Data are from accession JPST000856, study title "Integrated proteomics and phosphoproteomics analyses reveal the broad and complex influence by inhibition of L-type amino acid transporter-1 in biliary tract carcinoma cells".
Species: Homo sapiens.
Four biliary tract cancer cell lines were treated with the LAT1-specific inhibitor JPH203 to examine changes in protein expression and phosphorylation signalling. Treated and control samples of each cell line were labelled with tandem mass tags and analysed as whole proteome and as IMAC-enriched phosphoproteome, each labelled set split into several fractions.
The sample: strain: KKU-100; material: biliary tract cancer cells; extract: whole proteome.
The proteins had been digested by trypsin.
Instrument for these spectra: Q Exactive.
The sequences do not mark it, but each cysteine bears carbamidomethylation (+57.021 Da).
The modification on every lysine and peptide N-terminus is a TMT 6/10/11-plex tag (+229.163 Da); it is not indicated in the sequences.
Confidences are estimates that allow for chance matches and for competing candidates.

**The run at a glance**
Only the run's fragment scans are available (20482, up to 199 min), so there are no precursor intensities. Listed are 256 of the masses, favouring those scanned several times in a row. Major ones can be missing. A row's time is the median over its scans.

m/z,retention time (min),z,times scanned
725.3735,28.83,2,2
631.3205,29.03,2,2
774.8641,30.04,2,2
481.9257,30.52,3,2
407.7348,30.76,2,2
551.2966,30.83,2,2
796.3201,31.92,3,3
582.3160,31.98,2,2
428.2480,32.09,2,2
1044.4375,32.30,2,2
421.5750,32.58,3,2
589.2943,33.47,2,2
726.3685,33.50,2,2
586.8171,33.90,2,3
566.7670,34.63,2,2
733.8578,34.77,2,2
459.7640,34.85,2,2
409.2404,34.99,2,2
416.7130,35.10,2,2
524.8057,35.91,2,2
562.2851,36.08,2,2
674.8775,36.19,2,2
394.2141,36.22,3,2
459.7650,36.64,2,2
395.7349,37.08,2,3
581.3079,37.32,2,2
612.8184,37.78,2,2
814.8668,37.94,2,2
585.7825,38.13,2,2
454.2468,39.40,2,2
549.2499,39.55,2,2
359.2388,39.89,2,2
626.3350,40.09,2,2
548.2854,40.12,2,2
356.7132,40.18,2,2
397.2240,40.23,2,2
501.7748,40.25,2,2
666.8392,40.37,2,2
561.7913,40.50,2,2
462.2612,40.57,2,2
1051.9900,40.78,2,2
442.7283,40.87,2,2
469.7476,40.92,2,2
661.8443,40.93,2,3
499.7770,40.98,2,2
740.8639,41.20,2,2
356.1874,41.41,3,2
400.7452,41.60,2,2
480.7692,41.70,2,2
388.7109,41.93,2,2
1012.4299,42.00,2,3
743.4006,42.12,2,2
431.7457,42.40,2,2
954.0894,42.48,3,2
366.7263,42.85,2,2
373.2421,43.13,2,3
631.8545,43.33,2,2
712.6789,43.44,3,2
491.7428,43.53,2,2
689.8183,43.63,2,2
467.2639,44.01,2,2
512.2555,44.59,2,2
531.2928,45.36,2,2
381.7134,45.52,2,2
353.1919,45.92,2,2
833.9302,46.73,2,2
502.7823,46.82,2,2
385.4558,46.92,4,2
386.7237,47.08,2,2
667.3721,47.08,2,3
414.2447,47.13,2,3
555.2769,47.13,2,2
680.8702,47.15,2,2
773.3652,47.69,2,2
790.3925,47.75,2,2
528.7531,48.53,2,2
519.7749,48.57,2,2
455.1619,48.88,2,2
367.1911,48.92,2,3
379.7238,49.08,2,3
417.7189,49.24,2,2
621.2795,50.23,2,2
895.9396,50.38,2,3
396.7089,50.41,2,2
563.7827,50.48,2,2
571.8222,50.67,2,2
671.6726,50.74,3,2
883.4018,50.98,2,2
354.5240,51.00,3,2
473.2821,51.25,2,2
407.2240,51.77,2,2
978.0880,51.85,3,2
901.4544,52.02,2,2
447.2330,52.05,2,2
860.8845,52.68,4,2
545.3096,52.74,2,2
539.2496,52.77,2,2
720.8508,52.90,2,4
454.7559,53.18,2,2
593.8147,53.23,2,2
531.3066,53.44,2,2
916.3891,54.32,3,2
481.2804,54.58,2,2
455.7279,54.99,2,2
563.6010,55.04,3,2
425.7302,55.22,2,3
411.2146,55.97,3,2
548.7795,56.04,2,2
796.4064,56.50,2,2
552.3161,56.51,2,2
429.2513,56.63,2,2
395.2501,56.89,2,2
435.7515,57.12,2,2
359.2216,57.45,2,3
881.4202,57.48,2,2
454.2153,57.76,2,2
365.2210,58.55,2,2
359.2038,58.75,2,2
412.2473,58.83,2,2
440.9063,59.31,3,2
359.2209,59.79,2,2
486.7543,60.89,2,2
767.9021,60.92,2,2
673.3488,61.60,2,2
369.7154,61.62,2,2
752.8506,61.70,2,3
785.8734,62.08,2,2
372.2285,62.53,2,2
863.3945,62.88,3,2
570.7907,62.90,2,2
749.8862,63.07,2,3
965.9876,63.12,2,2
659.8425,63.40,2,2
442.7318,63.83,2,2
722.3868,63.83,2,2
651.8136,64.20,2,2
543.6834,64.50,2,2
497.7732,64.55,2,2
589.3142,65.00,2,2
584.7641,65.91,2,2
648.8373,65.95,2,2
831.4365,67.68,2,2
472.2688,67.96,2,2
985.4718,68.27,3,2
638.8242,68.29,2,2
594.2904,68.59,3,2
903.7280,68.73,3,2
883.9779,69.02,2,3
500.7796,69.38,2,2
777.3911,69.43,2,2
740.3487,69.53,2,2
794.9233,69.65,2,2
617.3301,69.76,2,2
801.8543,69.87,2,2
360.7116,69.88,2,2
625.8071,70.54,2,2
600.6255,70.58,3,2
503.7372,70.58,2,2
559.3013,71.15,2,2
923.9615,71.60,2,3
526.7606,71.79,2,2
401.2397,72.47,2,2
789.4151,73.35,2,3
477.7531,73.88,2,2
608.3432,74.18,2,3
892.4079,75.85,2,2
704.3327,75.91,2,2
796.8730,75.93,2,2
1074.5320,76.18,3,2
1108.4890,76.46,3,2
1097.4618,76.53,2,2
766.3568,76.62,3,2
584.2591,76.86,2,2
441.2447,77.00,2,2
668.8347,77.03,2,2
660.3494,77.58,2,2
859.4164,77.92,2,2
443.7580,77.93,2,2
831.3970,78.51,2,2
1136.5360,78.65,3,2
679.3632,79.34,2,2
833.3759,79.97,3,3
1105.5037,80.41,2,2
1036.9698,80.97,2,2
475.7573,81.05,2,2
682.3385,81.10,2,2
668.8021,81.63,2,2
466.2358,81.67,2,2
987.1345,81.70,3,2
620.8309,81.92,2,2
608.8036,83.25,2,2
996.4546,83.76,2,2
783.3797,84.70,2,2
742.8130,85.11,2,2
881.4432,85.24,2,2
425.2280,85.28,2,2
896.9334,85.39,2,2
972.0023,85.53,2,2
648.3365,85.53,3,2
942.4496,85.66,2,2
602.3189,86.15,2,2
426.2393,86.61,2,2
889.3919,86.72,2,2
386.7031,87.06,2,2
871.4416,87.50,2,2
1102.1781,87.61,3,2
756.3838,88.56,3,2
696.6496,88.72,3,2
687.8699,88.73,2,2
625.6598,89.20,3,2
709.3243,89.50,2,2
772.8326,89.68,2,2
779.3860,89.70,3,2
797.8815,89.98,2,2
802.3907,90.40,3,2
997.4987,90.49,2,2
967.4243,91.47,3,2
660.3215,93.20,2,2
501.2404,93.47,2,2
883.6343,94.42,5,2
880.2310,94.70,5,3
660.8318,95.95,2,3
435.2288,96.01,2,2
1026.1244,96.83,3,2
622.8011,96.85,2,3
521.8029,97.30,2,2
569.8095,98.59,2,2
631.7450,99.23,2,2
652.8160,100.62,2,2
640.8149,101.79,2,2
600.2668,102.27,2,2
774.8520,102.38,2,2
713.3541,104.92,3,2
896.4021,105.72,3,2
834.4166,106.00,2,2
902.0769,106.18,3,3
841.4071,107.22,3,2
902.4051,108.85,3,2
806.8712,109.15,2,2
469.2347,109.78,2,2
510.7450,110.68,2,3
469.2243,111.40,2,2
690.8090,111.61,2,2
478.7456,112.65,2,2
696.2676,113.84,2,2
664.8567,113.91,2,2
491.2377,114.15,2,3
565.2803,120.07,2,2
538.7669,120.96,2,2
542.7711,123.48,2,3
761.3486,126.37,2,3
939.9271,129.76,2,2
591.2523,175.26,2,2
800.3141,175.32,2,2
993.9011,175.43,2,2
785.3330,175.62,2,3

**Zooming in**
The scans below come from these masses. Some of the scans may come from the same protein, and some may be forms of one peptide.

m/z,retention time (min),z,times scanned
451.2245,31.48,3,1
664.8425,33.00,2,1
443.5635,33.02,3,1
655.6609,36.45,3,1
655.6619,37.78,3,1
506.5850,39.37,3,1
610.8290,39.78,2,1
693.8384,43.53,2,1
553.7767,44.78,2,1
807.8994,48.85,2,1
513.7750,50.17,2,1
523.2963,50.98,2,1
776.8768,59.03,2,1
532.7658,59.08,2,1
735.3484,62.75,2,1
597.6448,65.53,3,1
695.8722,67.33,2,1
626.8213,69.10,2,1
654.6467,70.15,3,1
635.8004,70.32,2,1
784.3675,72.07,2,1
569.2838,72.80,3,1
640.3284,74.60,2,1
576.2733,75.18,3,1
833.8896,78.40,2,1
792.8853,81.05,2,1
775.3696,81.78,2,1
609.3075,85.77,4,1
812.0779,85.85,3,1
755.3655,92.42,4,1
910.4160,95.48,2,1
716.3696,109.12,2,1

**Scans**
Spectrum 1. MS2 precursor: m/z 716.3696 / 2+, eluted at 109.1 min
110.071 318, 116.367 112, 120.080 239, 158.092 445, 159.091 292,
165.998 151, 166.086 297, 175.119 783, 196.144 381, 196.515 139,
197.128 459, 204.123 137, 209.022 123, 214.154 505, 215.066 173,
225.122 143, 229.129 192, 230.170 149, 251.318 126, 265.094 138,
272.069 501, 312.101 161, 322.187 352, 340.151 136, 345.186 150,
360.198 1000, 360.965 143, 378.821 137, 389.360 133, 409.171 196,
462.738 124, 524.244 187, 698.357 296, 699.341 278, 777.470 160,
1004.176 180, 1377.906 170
Assignment: no reliable match

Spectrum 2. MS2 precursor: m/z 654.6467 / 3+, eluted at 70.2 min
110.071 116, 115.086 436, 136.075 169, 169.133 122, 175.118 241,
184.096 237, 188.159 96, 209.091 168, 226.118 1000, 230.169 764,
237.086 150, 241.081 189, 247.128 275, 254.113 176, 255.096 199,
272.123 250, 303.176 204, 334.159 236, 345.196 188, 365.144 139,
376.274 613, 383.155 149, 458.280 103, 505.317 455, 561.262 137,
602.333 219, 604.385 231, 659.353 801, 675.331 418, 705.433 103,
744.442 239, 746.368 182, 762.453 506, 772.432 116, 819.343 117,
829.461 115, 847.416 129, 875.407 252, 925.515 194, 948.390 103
Assignment: DLSGGLGGQEEEEEQR (prob. 99%)
Marked peaks: y1 = 175.12; whole tag = 230.17; y2 = 303.18; b1 = 345.20; b2 = 458.28; y4 = 561.26; b4 = 602.33; b5 = 659.35; a6 = 744.44; b6 = 772.43; y6 = 819.34; b7 = 829.46; y7 = 948.39

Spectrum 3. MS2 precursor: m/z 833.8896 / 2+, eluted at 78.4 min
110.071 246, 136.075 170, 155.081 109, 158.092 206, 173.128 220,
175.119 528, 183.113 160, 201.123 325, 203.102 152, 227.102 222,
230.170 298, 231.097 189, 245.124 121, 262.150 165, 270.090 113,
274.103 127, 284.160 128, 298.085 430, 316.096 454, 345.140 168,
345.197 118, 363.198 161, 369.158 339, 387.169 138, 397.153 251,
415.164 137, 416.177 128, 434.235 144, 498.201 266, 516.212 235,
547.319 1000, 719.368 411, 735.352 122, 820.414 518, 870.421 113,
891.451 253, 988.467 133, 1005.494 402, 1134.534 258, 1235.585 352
Assignment: unknown

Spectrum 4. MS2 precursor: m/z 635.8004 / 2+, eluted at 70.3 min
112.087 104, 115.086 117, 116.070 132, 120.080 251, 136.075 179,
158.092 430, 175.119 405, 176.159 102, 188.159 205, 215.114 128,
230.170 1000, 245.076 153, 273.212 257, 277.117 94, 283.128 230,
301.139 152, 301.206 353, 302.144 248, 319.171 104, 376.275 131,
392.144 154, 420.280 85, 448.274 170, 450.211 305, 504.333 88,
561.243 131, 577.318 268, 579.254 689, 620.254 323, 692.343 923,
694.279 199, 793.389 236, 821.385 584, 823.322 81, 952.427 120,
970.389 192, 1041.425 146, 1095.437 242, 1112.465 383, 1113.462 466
Assignment: AFEDEMSGR (prob. 99%)
Marked peaks: immonium R-17 = 112.09; immonium F = 120.08; y1-17 = 158.09; y1 = 175.12; y2-17 = 215.11; whole tag = 230.17; ED internal = 245.08; a1 = 273.21; FE internal = 277.12; b1 = 301.21; y3-17 = 302.14; y3 = 319.17; FED internal = 392.14; a2 = 420.28; b2 = 448.27; y4 = 450.21; y5-18 = 561.24; b3 = 577.32; y5 = 579.25; b4 = 692.34; y6 = 694.28; a5 = 793.39; b5 = 821.39; y7 = 823.32; b6 = 952.43; y8 = 970.39

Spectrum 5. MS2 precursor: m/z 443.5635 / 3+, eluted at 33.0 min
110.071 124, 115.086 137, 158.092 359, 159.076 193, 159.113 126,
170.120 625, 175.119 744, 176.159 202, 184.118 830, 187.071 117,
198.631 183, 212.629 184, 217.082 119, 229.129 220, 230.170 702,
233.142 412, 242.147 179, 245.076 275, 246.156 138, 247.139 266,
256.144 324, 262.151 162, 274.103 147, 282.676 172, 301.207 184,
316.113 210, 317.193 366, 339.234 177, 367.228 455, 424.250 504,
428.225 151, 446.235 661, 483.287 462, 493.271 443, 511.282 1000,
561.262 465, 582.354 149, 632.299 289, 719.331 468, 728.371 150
Assignment: HGSVSADEAAR (prob. 99%)
Marked peaks: immonium H = 110.07; y1-17 = 158.09; SA internal = 159.08; y1 = 175.12; b1(2+) = 184.12; AD internal = 187.07; b2(2+) = 212.63; DE-28 internal = 217.08; y2-17 = 229.13; whole tag = 230.17; DE internal = 245.08; y2 = 246.16; b3-18(2+) = 247.14; b3(2+) = 256.14; SAD internal = 274.10; ADE internal = 316.11; y3 = 317.19; a1 = 339.23; b1 = 367.23; b2 = 424.25; y4-18 = 428.23; y4 = 446.24; a3 = 483.29; b3-18 = 493.27; b3 = 511.28; y5 = 561.26; y6 = 632.30; y7 = 719.33

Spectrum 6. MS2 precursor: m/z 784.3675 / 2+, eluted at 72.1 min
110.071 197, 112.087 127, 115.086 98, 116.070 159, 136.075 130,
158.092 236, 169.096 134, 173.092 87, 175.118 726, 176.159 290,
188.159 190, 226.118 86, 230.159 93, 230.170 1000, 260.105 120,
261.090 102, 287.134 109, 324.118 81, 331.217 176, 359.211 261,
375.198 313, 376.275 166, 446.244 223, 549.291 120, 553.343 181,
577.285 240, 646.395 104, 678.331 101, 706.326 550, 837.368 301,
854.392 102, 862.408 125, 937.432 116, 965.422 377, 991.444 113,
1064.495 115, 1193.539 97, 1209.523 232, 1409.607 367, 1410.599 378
Assignment: ESMQ(deam)MQVEAER (prob. 99%)
Marked peaks: immonium R-17 = 112.09; y1-17 = 158.09; y1 = 175.12; whole tag = 230.17; MQ internal = 260.11; MQ(deam) internal = 261.09; y2-17 = 287.13; a1 = 331.22; b1 = 359.21; y3 = 375.20; b2 = 446.24; a3 = 549.29; b3 = 577.29; a4 = 678.33; b4 = 706.33; b5 = 837.37; y7 = 862.41; a6 = 937.43; b6 = 965.42; y8 = 991.44; b7 = 1064.50; b8 = 1193.54; y10 = 1209.52

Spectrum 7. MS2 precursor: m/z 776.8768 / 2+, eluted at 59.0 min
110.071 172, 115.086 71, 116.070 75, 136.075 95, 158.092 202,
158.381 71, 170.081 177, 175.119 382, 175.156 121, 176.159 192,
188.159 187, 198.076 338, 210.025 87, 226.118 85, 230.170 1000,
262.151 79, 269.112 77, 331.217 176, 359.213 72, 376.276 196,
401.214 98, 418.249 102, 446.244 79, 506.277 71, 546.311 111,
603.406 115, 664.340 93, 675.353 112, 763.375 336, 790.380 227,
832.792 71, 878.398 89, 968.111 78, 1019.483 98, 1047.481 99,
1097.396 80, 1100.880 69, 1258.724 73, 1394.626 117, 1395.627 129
Assignment: TSQEDQEMLSR (prob. 99%)
Marked peaks: y1-17 = 158.09; y1 = 175.12; whole tag = 230.17; y2 = 262.15; b1 = 331.22; b2 = 418.25; y4 = 506.28; b3 = 546.31; b4 = 675.35; y6 = 763.38; b5 = 790.38; y7 = 878.40; a7 = 1019.48; b7 = 1047.48

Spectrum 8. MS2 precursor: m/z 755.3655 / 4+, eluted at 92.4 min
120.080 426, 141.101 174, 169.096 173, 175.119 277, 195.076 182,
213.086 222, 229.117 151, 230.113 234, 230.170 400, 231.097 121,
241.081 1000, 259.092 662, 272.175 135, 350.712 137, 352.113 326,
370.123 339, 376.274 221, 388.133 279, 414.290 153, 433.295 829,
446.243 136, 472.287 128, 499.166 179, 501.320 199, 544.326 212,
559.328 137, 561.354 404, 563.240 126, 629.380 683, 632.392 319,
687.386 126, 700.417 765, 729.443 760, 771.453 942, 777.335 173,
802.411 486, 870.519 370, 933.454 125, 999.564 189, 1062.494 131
Assignment: ALSQAAVEEEEEEEEEEEPAQGK (prob. 99%)
Marked peaks: PA-28 internal = 141.10; PA internal = 169.10; VE internal = 229.12; whole tag = 230.17; EE-28 internal = 231.10; EE-18 internal = 241.08; EE internal = 259.09; EEE-18 internal = 370.12; y1 = 376.27; EEE internal = 388.13; b2 = 414.29; y2 = 433.30; b3 = 501.32; y3-17 = 544.33; y3 = 561.35; b4 = 629.38; y4 = 632.39; b5 = 700.42; y5 = 729.44; b6 = 771.45; b7 = 870.52; b8 = 999.56

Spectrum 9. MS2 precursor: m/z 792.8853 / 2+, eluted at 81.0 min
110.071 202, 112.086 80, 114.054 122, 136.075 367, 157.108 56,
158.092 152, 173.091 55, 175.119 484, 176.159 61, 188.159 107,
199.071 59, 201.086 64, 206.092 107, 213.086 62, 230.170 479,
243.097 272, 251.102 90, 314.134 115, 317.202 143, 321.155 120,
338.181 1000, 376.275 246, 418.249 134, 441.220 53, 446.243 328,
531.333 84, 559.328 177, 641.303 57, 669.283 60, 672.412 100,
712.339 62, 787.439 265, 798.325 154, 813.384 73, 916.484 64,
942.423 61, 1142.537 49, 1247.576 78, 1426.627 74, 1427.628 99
Assignment: SEILDESEDYR (prob. 99%)
Marked peaks: immonium R-17 = 112.09; immonium Y = 136.08; y1-18 = 157.11; y1-17 = 158.09; y1 = 175.12; whole tag = 230.17; b1 = 317.20; y2-17 = 321.16; y2 = 338.18; a2 = 418.25; b2 = 446.24; a3 = 531.33; b3 = 559.33; y5 = 669.28; b4 = 672.41; b5 = 787.44; y6 = 798.33; b6 = 916.48; b9 = 1247.58

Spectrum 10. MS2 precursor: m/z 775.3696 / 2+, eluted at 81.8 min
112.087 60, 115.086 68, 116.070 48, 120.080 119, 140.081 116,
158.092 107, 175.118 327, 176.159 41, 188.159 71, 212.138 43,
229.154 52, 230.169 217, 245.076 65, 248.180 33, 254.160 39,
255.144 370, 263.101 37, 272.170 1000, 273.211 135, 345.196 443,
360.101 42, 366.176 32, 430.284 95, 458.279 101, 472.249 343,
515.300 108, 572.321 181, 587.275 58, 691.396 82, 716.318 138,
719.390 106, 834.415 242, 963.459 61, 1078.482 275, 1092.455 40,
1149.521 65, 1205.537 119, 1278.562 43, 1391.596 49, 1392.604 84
Assignment: DLGGFDEDAEPR (prob. 99%)
Marked peaks: immonium R-17 = 112.09; immonium F = 120.08; y1-17 = 158.09; y1 = 175.12; whole tag = 230.17; DE internal = 245.08; y2-18 = 254.16; y2-17 = 255.14; FD internal = 263.10; y2 = 272.17; b1 = 345.20; DED internal = 360.10; a2 = 430.28; b2 = 458.28; y4 = 472.25; b3 = 515.30; b4 = 572.32; y5 = 587.28; a5 = 691.40; y6 = 716.32; b5 = 719.39; b6 = 834.42; b7 = 963.46; b8 = 1078.48; y10 = 1092.46; b9 = 1149.52; y11 = 1205.54; b10 = 1278.56

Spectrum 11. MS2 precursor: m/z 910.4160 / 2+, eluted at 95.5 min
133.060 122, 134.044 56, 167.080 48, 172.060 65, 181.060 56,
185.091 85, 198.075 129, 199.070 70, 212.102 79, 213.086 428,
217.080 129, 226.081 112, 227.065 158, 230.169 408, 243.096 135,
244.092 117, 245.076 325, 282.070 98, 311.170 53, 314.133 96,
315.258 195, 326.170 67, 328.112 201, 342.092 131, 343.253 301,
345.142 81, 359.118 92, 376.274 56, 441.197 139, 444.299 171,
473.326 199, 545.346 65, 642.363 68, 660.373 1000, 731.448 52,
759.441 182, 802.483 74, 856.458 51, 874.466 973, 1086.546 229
Assignment: LTTDVDPDLDQDED (prob. 99%)
Marked peaks: y1 = 134.04; DP-28 internal = 185.09; TD-18 internal = 199.07; DP internal = 213.09; TD internal = 217.08; whole tag = 230.17; DQ internal = 244.09; y2-18 = 245.08; a1 = 315.26; PDL internal = 326.17; DPD internal = 328.11; b1 = 343.25; DQD internal = 359.12; DPDL internal = 441.20; b2 = 444.30; b3 = 545.35; b4-18 = 642.36; b4 = 660.37; a5 = 731.45; b5 = 759.44; b6-18 = 856.46; b6 = 874.47; b8 = 1086.55

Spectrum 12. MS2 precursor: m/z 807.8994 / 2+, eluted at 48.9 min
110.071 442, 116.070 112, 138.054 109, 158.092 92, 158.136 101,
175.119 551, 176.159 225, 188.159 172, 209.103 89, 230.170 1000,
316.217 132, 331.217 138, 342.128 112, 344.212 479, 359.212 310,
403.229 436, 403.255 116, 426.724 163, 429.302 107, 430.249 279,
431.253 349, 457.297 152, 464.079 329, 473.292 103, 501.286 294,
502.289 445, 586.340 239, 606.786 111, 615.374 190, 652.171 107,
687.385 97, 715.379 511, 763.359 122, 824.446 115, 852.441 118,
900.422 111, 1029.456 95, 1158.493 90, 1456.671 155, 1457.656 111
Assignment: NIEEHASSDVER (prob. 99%)
Marked peaks: immonium H = 110.07; y1-17 = 158.09; y1 = 175.12; HA internal = 209.10; whole tag = 230.17; a1 = 316.22; b1 = 344.21; y3 = 403.23; a2 = 429.30; b2 = 457.30; b3 = 586.34; b9(2+) = 606.79; a4 = 687.39; b4 = 715.38; y7 = 763.36; a5 = 824.45; b5 = 852.44; y8 = 900.42; y9 = 1029.46; y10 = 1158.49

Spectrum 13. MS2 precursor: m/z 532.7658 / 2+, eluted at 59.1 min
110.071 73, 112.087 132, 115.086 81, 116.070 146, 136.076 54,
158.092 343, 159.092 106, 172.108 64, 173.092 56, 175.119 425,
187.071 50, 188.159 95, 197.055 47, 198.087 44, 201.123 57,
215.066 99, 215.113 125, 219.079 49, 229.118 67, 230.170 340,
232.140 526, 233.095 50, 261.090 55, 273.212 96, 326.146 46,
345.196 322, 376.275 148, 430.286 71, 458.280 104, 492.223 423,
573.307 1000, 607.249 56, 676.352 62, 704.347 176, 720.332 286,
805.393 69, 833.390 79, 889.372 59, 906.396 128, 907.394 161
Assignment: DLDMEGR (prob. 99%)
Marked peaks: immonium R-17 = 112.09; y1-17 = 158.09; y1 = 175.12; EG internal = 187.07; LD-28 internal = 201.12; y2-17 = 215.11; LD internal = 229.12; whole tag = 230.17; y2 = 232.14; ME-28 internal = 233.10; ME internal = 261.09; b1 = 345.20; a2 = 430.29; b2 = 458.28; y4 = 492.22; b3 = 573.31; y5 = 607.25; a4 = 676.35; b4 = 704.35; y6 = 720.33; a5 = 805.39; b5 = 833.39

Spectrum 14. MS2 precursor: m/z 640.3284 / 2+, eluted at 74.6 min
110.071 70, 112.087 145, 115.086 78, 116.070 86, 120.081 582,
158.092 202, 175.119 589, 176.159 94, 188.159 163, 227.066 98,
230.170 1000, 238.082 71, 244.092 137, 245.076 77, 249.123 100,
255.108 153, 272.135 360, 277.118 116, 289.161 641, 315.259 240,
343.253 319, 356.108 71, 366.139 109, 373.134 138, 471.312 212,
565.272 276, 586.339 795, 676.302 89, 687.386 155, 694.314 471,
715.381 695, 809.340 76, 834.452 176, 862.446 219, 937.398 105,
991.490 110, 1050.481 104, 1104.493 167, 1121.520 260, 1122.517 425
Assignment: LQDEFENR (prob. 99%)
Marked peaks: immonium R-17 = 112.09; immonium F = 120.08; y1-17 = 158.09; y1 = 175.12; DE-18 internal = 227.07; whole tag = 230.17; QD internal = 244.09; DE internal = 245.08; EF-28 internal = 249.12; y2-17 = 272.14; EF internal = 277.12; y2 = 289.16; a1 = 315.26; b1 = 343.25; QDE internal = 373.13; b2 = 471.31; y4 = 565.27; b3 = 586.34; y5-18 = 676.30; a4 = 687.39; y5 = 694.31; b4 = 715.38; y6 = 809.34; a5 = 834.45; b5 = 862.45; y7 = 937.40; b6 = 991.49

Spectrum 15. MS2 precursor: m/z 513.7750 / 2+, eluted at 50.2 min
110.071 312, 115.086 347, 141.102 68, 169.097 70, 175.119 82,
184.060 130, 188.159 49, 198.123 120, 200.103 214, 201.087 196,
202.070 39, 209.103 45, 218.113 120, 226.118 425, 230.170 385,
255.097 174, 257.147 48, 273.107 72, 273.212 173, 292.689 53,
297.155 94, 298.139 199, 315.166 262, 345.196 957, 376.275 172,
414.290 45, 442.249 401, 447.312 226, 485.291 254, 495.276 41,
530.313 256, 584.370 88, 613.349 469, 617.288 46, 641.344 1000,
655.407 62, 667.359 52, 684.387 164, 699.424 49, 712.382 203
Assignment: DPAQAPQA (prob. 99%)
Marked peaks: PA-28 internal = 141.10; PA internal = 169.10; PQ-28 internal = 198.12; y2-18 = 200.10; y2-17 = 201.09; y2 = 218.11; PQ internal = 226.12; whole tag = 230.17; y3-18 = 297.16; y3-17 = 298.14; y3 = 315.17; b1 = 345.20; b2 = 442.25; a3 = 485.29; b3-18 = 495.28; a4 = 613.35; b4 = 641.34; a5 = 684.39; b5 = 712.38

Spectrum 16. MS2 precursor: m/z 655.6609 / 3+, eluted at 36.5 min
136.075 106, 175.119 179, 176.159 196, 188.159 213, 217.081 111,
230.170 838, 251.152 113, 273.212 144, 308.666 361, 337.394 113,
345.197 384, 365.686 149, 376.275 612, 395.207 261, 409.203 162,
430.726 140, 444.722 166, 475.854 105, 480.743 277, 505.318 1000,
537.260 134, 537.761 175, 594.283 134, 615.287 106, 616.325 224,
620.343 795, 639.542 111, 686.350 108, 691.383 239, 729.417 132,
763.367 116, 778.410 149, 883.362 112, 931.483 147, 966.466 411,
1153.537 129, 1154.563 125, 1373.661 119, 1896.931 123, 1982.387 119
Assignment: RDDNSAANNSAN(deam)EK (prob. 99%)
Marked peaks: whole tag = 230.17; b2(2+) = 251.15; b3(2+) = 308.67; b4(2+) = 365.69; y1 = 376.28; b5(2+) = 409.20; b6(2+) = 444.72; y2 = 505.32; b8(2+) = 537.26; b8(2+) 13C = 537.76; b9(2+) = 594.28; b3 = 616.33; y3 = 620.34; y4 = 691.38; y5 = 778.41

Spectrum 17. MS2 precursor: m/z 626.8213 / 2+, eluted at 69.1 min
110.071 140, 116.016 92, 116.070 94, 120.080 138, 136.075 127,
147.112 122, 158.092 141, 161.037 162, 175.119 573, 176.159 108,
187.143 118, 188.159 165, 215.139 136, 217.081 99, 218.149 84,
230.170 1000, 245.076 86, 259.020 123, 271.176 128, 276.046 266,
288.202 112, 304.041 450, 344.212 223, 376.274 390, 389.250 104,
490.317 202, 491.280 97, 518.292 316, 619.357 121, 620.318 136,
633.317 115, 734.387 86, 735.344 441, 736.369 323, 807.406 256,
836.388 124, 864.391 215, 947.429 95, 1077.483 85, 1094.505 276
Assignment: DEAAYGELR (prob. 75%) or MASSETEIR (prob. 10%)
Different peptides fit this precursor.
Marked peaks (top candidate): immonium Y = 136.08; y1-17 = 158.09; y1 = 175.12; whole tag = 230.17; y2-17 = 271.18; y2 = 288.20; b6 = 836.39; b7-18 = 947.43

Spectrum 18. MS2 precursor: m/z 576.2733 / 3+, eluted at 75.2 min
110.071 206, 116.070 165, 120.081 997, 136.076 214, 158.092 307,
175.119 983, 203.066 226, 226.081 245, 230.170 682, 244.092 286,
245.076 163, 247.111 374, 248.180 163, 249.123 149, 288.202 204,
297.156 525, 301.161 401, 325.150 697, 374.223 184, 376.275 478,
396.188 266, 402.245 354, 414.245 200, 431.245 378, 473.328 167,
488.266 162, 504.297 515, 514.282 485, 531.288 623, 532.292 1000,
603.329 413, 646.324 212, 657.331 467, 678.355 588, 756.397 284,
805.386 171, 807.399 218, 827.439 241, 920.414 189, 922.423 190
Assignment: GSGTASDDEFENLR (prob. 99%)
Marked peaks: immonium F = 120.08; y1-17 = 158.09; y1 = 175.12; SD internal = 203.07; EN-18 internal = 226.08; whole tag = 230.17; EN internal = 244.09; DE internal = 245.08; y2 = 288.20; b2 = 374.22; y3 = 402.25; b3 = 431.25; a4 = 504.30; b4-18 = 514.28; y4 = 531.29; b4 = 532.29; b5 = 603.33; y5 = 678.36; b7 = 805.39; y6 = 807.40; b8 = 920.41; y7 = 922.42

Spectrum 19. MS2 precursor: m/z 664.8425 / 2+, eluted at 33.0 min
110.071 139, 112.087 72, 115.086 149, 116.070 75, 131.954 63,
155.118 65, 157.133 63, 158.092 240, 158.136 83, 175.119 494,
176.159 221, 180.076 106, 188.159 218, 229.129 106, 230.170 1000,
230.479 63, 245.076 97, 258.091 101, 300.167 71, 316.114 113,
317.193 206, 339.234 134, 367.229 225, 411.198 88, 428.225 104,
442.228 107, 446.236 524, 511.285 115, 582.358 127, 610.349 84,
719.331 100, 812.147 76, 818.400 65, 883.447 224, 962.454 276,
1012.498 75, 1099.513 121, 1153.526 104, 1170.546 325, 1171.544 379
The same neutral mass as scan 5, in a different charge state and at about the same time. Shared peaks include that scan's b1, b3, y1, y3, y4 and y7.
Assignment: HGSVSADEAAR (prob. 99%)
Marked peaks: immonium H = 110.07; immonium R-17 = 112.09; y1-17 = 158.09; y1 = 175.12; y2-17 = 229.13; whole tag = 230.17; DE internal = 245.08; y3-17 = 300.17; ADE internal = 316.11; y3 = 317.19; a1 = 339.23; b1 = 367.23; y4-18 = 428.23; b7(2+) = 442.23; y4 = 446.24; b3 = 511.29; a4 = 582.36; b4 = 610.35; y7 = 719.33; y8 = 818.40; b7 = 883.45; y10 = 962.45; b8 = 1012.50

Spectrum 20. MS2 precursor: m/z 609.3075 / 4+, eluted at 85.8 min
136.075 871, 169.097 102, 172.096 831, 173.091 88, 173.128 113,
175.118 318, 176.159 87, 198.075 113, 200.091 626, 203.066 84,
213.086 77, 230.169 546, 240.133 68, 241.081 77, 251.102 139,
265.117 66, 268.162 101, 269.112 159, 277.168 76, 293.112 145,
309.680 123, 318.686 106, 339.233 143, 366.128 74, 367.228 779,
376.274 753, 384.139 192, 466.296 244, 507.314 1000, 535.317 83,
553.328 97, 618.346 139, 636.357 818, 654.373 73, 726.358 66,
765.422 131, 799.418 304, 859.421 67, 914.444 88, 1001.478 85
Assignment: HVSTAEETVQEEEREIYR (prob. 90%)
Marked peaks: immonium Y = 136.08; y1 = 175.12; whole tag = 230.17; b3-18(2+) = 268.16; b3(2+) = 277.17; b4-18(2+) = 318.69; a1 = 339.23; b1 = 367.23; b2 = 466.30; b3-18 = 535.32; b3 = 553.33; b4 = 654.37; y11(2+) = 726.36

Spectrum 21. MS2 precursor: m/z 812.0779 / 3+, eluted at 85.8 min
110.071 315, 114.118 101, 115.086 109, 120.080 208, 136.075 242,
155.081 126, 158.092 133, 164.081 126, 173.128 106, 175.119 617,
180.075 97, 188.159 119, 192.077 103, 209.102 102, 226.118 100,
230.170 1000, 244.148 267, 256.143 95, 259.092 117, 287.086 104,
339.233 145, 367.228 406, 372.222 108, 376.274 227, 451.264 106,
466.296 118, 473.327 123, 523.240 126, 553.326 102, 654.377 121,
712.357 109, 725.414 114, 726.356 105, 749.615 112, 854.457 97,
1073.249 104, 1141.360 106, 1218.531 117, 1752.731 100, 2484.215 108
Same neutral mass as scan 20, in a different charge state and at about the same time. Shared peaks include that scan's b1, b2, b3, b4, y1 and y11(2+).
Assignment: HVSTAEETVQEEEREIYR (prob. 90%)
Marked peaks: immonium H = 110.07; immonium Y = 136.08; y1-17 = 158.09; y1 = 175.12; whole tag = 230.17; a1 = 339.23; b1 = 367.23; y3 = 451.26; b2 = 466.30; b3 = 553.33; b4 = 654.38; b5 = 725.41; y11(2+) = 726.36; b6 = 854.46

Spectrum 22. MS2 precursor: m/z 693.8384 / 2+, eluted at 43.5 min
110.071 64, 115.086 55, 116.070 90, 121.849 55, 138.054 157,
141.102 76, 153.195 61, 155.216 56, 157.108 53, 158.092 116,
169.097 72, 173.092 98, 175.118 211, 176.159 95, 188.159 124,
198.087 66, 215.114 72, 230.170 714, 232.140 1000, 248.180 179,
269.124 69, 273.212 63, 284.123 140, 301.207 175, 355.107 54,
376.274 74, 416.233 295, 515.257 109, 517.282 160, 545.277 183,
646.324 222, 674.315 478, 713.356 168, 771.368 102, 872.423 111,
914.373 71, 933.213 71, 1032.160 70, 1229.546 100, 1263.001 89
Assignment: ADEEPTPADGR (prob. 99%)
Marked peaks: PA-28 internal = 141.10; y1-18 = 157.11; y1-17 = 158.09; PA internal = 169.10; y1 = 175.12; y2-17 = 215.11; whole tag = 230.17; y2 = 232.14; a1 = 273.21; PAD internal = 284.12; b1 = 301.21; b2 = 416.23; y5 = 515.26; a3 = 517.28; b3 = 545.28; a4 = 646.32; b4 = 674.32; y7 = 713.36; b5 = 771.37; b6 = 872.42

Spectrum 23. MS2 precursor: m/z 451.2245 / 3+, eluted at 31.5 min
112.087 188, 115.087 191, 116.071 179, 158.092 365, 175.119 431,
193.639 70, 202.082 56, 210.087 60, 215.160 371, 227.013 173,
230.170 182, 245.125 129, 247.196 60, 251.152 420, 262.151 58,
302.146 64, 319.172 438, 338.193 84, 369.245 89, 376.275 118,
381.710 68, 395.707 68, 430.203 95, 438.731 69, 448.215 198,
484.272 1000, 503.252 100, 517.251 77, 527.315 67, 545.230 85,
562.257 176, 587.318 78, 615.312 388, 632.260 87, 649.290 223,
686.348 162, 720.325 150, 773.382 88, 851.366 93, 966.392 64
Assignment: RDMASNEGSR (prob. 99%)
Marked peaks: immonium R-17 = 112.09; y1-17 = 158.09; y1 = 175.12; b1(2+) = 193.64; SN internal = 202.08; whole tag = 230.17; y2-17 = 245.13; b2(2+) = 251.15; y2 = 262.15; y3-17 = 302.15; y3 = 319.17; b5(2+) = 395.71; y4-18 = 430.20; y4 = 448.22; b2-17 = 484.27; b7(2+) = 517.25; y5-17 = 545.23; y5 = 562.26; b3-17 = 615.31; y6-17 = 632.26; y6 = 649.29; b4-17 = 686.35; y7 = 720.33; b5-17 = 773.38; y8 = 851.37; y9 = 966.39

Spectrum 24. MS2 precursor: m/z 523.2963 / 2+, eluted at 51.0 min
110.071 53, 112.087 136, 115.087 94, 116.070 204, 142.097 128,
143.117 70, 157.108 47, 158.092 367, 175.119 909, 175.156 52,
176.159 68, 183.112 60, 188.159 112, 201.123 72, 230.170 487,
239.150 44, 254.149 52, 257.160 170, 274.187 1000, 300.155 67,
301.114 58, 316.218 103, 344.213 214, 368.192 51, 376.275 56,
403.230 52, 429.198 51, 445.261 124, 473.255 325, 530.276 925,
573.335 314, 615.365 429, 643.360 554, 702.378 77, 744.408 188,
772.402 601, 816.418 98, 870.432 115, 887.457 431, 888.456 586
Assignment: NEGIEVR (prob. 99%)
Marked peaks: immonium R-17 = 112.09; y1-18 = 157.11; y1-17 = 158.09; y1 = 175.12; whole tag = 230.17; y2-17 = 257.16; y2 = 274.19; EGI internal = 300.16; a1 = 316.22; b1 = 344.21; y3 = 403.23; EGIE internal = 429.20; a2 = 445.26; b2 = 473.26; b3 = 530.28; y5 = 573.34; a4 = 615.37; b4 = 643.36; y6 = 702.38; a5 = 744.41; b5 = 772.40

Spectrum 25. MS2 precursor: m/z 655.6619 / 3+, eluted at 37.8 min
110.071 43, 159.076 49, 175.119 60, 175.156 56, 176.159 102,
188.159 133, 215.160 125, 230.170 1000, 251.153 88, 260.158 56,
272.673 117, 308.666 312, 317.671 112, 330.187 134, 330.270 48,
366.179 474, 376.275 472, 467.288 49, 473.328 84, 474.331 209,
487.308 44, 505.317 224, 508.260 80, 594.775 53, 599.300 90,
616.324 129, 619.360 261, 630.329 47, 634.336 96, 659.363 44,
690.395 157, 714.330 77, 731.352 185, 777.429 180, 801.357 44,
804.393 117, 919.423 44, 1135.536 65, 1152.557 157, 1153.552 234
Same precursor as scan 16. A modification may sit on another residue here, which would move the fragments between the two sites. Recurring here: that scan's b2(2+), b3, b3(2+), y1 and y2.
Assignment: RDDN(deam)SAANNSANEK (prob. 99%)
Marked peaks: SA internal = 159.08; whole tag = 230.17; b2(2+) = 251.15; b3(2+) = 308.67; b4(2+) = 366.18; y1 = 376.28; y2-18 = 487.31; y2 = 505.32; b9(2+) = 594.78; b3-17 = 599.30; b3 = 616.32; y3 = 619.36; y4 = 690.40; b4-17 = 714.33; b4 = 731.35; y5 = 777.43; b5-17 = 801.36

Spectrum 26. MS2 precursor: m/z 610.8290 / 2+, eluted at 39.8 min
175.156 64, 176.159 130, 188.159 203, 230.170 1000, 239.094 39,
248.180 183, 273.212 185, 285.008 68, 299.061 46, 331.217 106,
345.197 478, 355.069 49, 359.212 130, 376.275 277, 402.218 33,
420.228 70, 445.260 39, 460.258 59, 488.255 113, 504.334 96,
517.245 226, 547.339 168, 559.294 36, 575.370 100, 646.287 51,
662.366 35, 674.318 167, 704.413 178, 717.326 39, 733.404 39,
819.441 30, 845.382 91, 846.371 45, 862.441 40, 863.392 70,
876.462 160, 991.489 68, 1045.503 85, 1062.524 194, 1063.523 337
Assignment: EEADGNK (prob. 99%)
Marked peaks: whole tag = 230.17; a1 = 331.22; b1 = 359.21; y1 = 376.28; a2 = 460.26; b2 = 488.26; y3 = 547.34; b3 = 559.29; y4 = 662.37; b4 = 674.32; y5 = 733.40; b6 = 845.38; y6 = 862.44

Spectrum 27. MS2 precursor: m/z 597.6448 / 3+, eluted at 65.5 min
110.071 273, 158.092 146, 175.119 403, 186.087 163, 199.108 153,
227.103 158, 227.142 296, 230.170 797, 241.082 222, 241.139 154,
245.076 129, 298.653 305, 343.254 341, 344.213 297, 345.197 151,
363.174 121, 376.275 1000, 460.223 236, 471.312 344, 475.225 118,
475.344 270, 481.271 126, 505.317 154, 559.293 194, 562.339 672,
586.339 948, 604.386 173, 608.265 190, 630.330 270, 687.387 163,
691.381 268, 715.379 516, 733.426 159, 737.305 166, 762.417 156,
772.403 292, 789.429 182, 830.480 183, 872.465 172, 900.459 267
Assignment: LQDEGQEAEGEK (prob. 99%)
Marked peaks: GQ-28 internal = 158.09; GQ internal = 186.09; whole tag = 230.17; DE internal = 245.08; b1 = 343.25; y1 = 376.28; b2 = 471.31; y2 = 505.32; y3 = 562.34; b3 = 586.34; a4 = 687.39; y4 = 691.38; b4 = 715.38; y5 = 762.42; b5 = 772.40; a6 = 872.47; b6 = 900.46

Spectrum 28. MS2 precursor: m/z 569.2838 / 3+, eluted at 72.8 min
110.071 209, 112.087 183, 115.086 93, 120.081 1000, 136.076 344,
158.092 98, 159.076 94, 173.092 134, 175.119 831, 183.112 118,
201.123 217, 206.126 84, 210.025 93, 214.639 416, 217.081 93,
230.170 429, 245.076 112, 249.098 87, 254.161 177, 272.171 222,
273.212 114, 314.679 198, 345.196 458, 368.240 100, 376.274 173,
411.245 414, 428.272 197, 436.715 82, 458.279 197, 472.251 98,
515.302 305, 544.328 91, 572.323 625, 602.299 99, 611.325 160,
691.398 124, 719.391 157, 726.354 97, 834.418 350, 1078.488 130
Against scan 10, the neutral mass is about 156.10 Da heavier. The peaks in common include scan 10's b1, b2, b3, b4, b5, b6, b8 and y1. Shifted by that mass: that scan's y2 to 428.27 (y3 here).
Assignment: DLGGFDEDAEPRR (prob. 99%)
Marked peaks: immonium R-17 = 112.09; immonium F = 120.08; y1-17 = 158.09; y1 = 175.12; y3-17(2+) = 206.13; y3(2+) = 214.64; DE-28 internal = 217.08; whole tag = 230.17; DE internal = 245.08; PR internal = 254.16; y5(2+) = 314.68; b1 = 345.20; y3-17 = 411.25; y3 = 428.27; y7(2+) = 436.72; b2 = 458.28; b3 = 515.30; a4 = 544.33; b4 = 572.32; y5-17 = 611.33; a5 = 691.40; b5 = 719.39; y6-17 = 726.35; b6 = 834.42; b8 = 1078.49

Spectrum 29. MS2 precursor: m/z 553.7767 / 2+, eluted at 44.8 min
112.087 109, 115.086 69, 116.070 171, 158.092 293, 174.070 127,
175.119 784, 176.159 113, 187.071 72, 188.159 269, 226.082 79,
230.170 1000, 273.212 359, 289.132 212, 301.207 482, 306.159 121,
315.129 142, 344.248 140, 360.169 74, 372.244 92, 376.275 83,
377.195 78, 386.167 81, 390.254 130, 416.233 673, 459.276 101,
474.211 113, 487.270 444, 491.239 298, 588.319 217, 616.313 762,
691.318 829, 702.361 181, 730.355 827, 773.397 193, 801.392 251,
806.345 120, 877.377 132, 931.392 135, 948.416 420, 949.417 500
Assignment: ADAENAMR (prob. 99%)
Marked peaks: immonium R-17 = 112.09; y1-17 = 158.09; y1 = 175.12; DA internal = 187.07; whole tag = 230.17; a1 = 273.21; y2-17 = 289.13; b1 = 301.21; y2 = 306.16; AEN internal = 315.13; y3-17 = 360.17; y3 = 377.20; AENA internal = 386.17; b2 = 416.23; a3 = 459.28; y4-17 = 474.21; b3 = 487.27; y4 = 491.24; a4 = 588.32; b4 = 616.31; y6 = 691.32; a5 = 702.36; b5 = 730.36; a6 = 773.40; b6 = 801.39; y7 = 806.35

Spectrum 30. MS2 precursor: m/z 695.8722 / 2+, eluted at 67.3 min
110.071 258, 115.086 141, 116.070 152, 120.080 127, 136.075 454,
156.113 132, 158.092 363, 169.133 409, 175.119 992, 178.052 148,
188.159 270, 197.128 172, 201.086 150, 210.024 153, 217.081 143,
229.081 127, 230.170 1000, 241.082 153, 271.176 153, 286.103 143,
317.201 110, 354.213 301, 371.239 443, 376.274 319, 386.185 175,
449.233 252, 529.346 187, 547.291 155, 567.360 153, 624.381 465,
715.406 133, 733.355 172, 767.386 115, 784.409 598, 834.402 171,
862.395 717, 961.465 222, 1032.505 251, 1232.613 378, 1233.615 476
Assignment: STEEGEVAALR (prob. 99%)
Marked peaks: y1-17 = 158.09; y1 = 175.12; whole tag = 230.17; y2-17 = 271.18; b1 = 317.20; y5 = 529.35; b3 = 547.29; y7 = 715.41; b5 = 733.36; a6 = 834.40; b6 = 862.40; b7 = 961.47; b8 = 1032.51

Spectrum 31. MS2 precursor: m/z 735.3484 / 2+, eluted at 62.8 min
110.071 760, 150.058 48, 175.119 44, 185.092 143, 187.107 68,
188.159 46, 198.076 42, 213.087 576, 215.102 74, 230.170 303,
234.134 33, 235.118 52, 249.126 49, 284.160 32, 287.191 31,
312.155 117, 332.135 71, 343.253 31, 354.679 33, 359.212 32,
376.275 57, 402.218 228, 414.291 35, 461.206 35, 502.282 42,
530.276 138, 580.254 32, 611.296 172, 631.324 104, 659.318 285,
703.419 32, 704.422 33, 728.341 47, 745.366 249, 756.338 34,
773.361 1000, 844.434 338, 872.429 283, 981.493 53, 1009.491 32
Assignment: GDQENVHPDVM (prob. 99%)
Marked peaks: immonium H = 110.07; y1 = 150.06; PD-28 internal = 185.09; DV-28 internal = 187.11; PD internal = 213.09; DV internal = 215.10; whole tag = 230.17; HP internal = 235.12; y2 = 249.13; b1 = 287.19; PDV internal = 312.16; b2 = 402.22; y4 = 461.21; a3 = 502.28; b3 = 530.28; y5-18 = 580.25; a4 = 631.32; b4 = 659.32; a5 = 745.37; b5-17 = 756.34; b5 = 773.36; a6 = 844.43; b6 = 872.43; a7 = 981.49; b7 = 1009.49

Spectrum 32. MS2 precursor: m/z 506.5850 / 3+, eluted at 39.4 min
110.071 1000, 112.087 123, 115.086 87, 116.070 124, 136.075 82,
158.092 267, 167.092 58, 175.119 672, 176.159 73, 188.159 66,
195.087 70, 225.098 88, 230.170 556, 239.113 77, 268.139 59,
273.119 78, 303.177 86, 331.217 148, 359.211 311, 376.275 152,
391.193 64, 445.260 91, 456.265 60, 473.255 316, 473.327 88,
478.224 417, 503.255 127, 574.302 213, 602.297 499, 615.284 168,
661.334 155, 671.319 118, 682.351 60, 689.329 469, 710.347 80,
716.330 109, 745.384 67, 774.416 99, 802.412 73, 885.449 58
Assignment: ENESLTHSTDR (prob. 99%)
Marked peaks: immonium H = 110.07; immonium R-17 = 112.09; y1-17 = 158.09; y1 = 175.12; HS internal = 225.10; whole tag = 230.17; TH internal = 239.11; y2-17 = 273.12; a1 = 331.22; b1 = 359.21; y3 = 391.19; a2 = 445.26; b2 = 473.26; y4 = 478.22; a3 = 574.30; b3 = 602.30; y5 = 615.28; a4 = 661.33; b4-18 = 671.32; b4 = 689.33; y6 = 716.33; a5 = 774.42; b5 = 802.41; b6-18 = 885.45

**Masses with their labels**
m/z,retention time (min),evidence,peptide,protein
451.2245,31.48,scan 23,RDMASNEGSR,RBM10
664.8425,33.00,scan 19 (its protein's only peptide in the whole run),HGSVSADEAAR,CLN6 (rests on one peptide)
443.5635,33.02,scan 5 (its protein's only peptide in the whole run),HGSVSADEAAR,CLN6 (rests on one peptide)
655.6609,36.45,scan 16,RDDNSAANNSAN(deam)EK,EIF4G2
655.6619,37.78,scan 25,RDDN(deam)SAANNSANEK,EIF4G2
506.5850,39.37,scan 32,ENESLTHSTDR,PALLD
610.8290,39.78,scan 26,EEADGNK,RRP12 (or a close relative)
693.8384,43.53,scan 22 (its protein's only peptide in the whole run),ADEEPTPADGR,KIAA1143 (rests on one peptide)
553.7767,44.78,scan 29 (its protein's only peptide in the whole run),ADAENAMR,NCBP2 (or a close relative) (rests on one peptide)
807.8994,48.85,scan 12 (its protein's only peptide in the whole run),NIEEHASSDVER,RAB8B (rests on one peptide)
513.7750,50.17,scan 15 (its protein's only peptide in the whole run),DPAQAPQA,CPNE1 (rests on one peptide)
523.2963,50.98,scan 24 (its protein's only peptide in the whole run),NEGIEVR,NADK2 (rests on one peptide)
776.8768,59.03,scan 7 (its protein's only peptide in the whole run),TSQEDQEMLSR,MCM5 (rests on one peptide)
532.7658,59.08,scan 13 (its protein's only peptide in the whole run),DLDMEGR,PCTP (rests on one peptide)
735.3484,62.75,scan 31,GDQENVHPDVM,KPNB1
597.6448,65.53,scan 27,LQDEGQEAEGEK,IFIT1 (or a close relative)
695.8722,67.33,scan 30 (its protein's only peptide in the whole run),STEEGEVAALR,ZNF286A (or a close relative) (rests on one peptide)
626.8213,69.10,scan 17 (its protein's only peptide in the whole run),DEAAYGELR (uncertain),"PSME2, if the peptide is right (rests on one peptide)"
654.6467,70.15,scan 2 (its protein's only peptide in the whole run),DLSGGLGGQEEEEEQR,INO80B (rests on one peptide)
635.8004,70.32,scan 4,AFEDEMSGR,SPTBN1
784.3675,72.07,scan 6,ESMQ(deam)MQVEAER,STOML2
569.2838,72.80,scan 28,DLGGFDEDAEPRR,SDF4
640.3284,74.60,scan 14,LQDEFENR,EIF4G2
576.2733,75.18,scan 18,GSGTASDDEFENLR,HUWE1
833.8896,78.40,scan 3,unlabelled,-
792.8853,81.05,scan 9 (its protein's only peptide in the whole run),SEILDESEDYR,CNNM3 (rests on one peptide)
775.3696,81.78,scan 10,DLGGFDEDAEPR,SDF4
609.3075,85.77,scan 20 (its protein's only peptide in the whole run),HVSTAEETVQEEEREIYR,SENP1 (rests on one peptide)
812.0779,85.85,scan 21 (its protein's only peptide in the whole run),HVSTAEETVQEEEREIYR,SENP1 (rests on one peptide)
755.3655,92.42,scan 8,ALSQAAVEEEEEEEEEEEPAQGK,RRP12
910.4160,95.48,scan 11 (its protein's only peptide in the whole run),LTTDVDPDLDQDED,TRIQK (rests on one peptide)
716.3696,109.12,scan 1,unlabelled,-

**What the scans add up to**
- Scans 8 and 26: 2 peptides of RRP12-like protein (RRP12, Q5JTH9). These scans cover residues 1047-1069 and 1158-1164 of its 1297 residues. 1 of the peptides could also come from a close relative.
- Scans 10 and 28: 2 peptides of 45 kDa calcium-binding protein (SDF4, Q9BRK5). These scans cover residues 86-98 of its 362 residues.
- Scans 14, 16 and 25: 2 peptides of Eukaryotic translation initiation factor 4 gamma 2 (EIF4G2, P78344). These scans cover residues 58-71 and 171-178 of its 907 residues.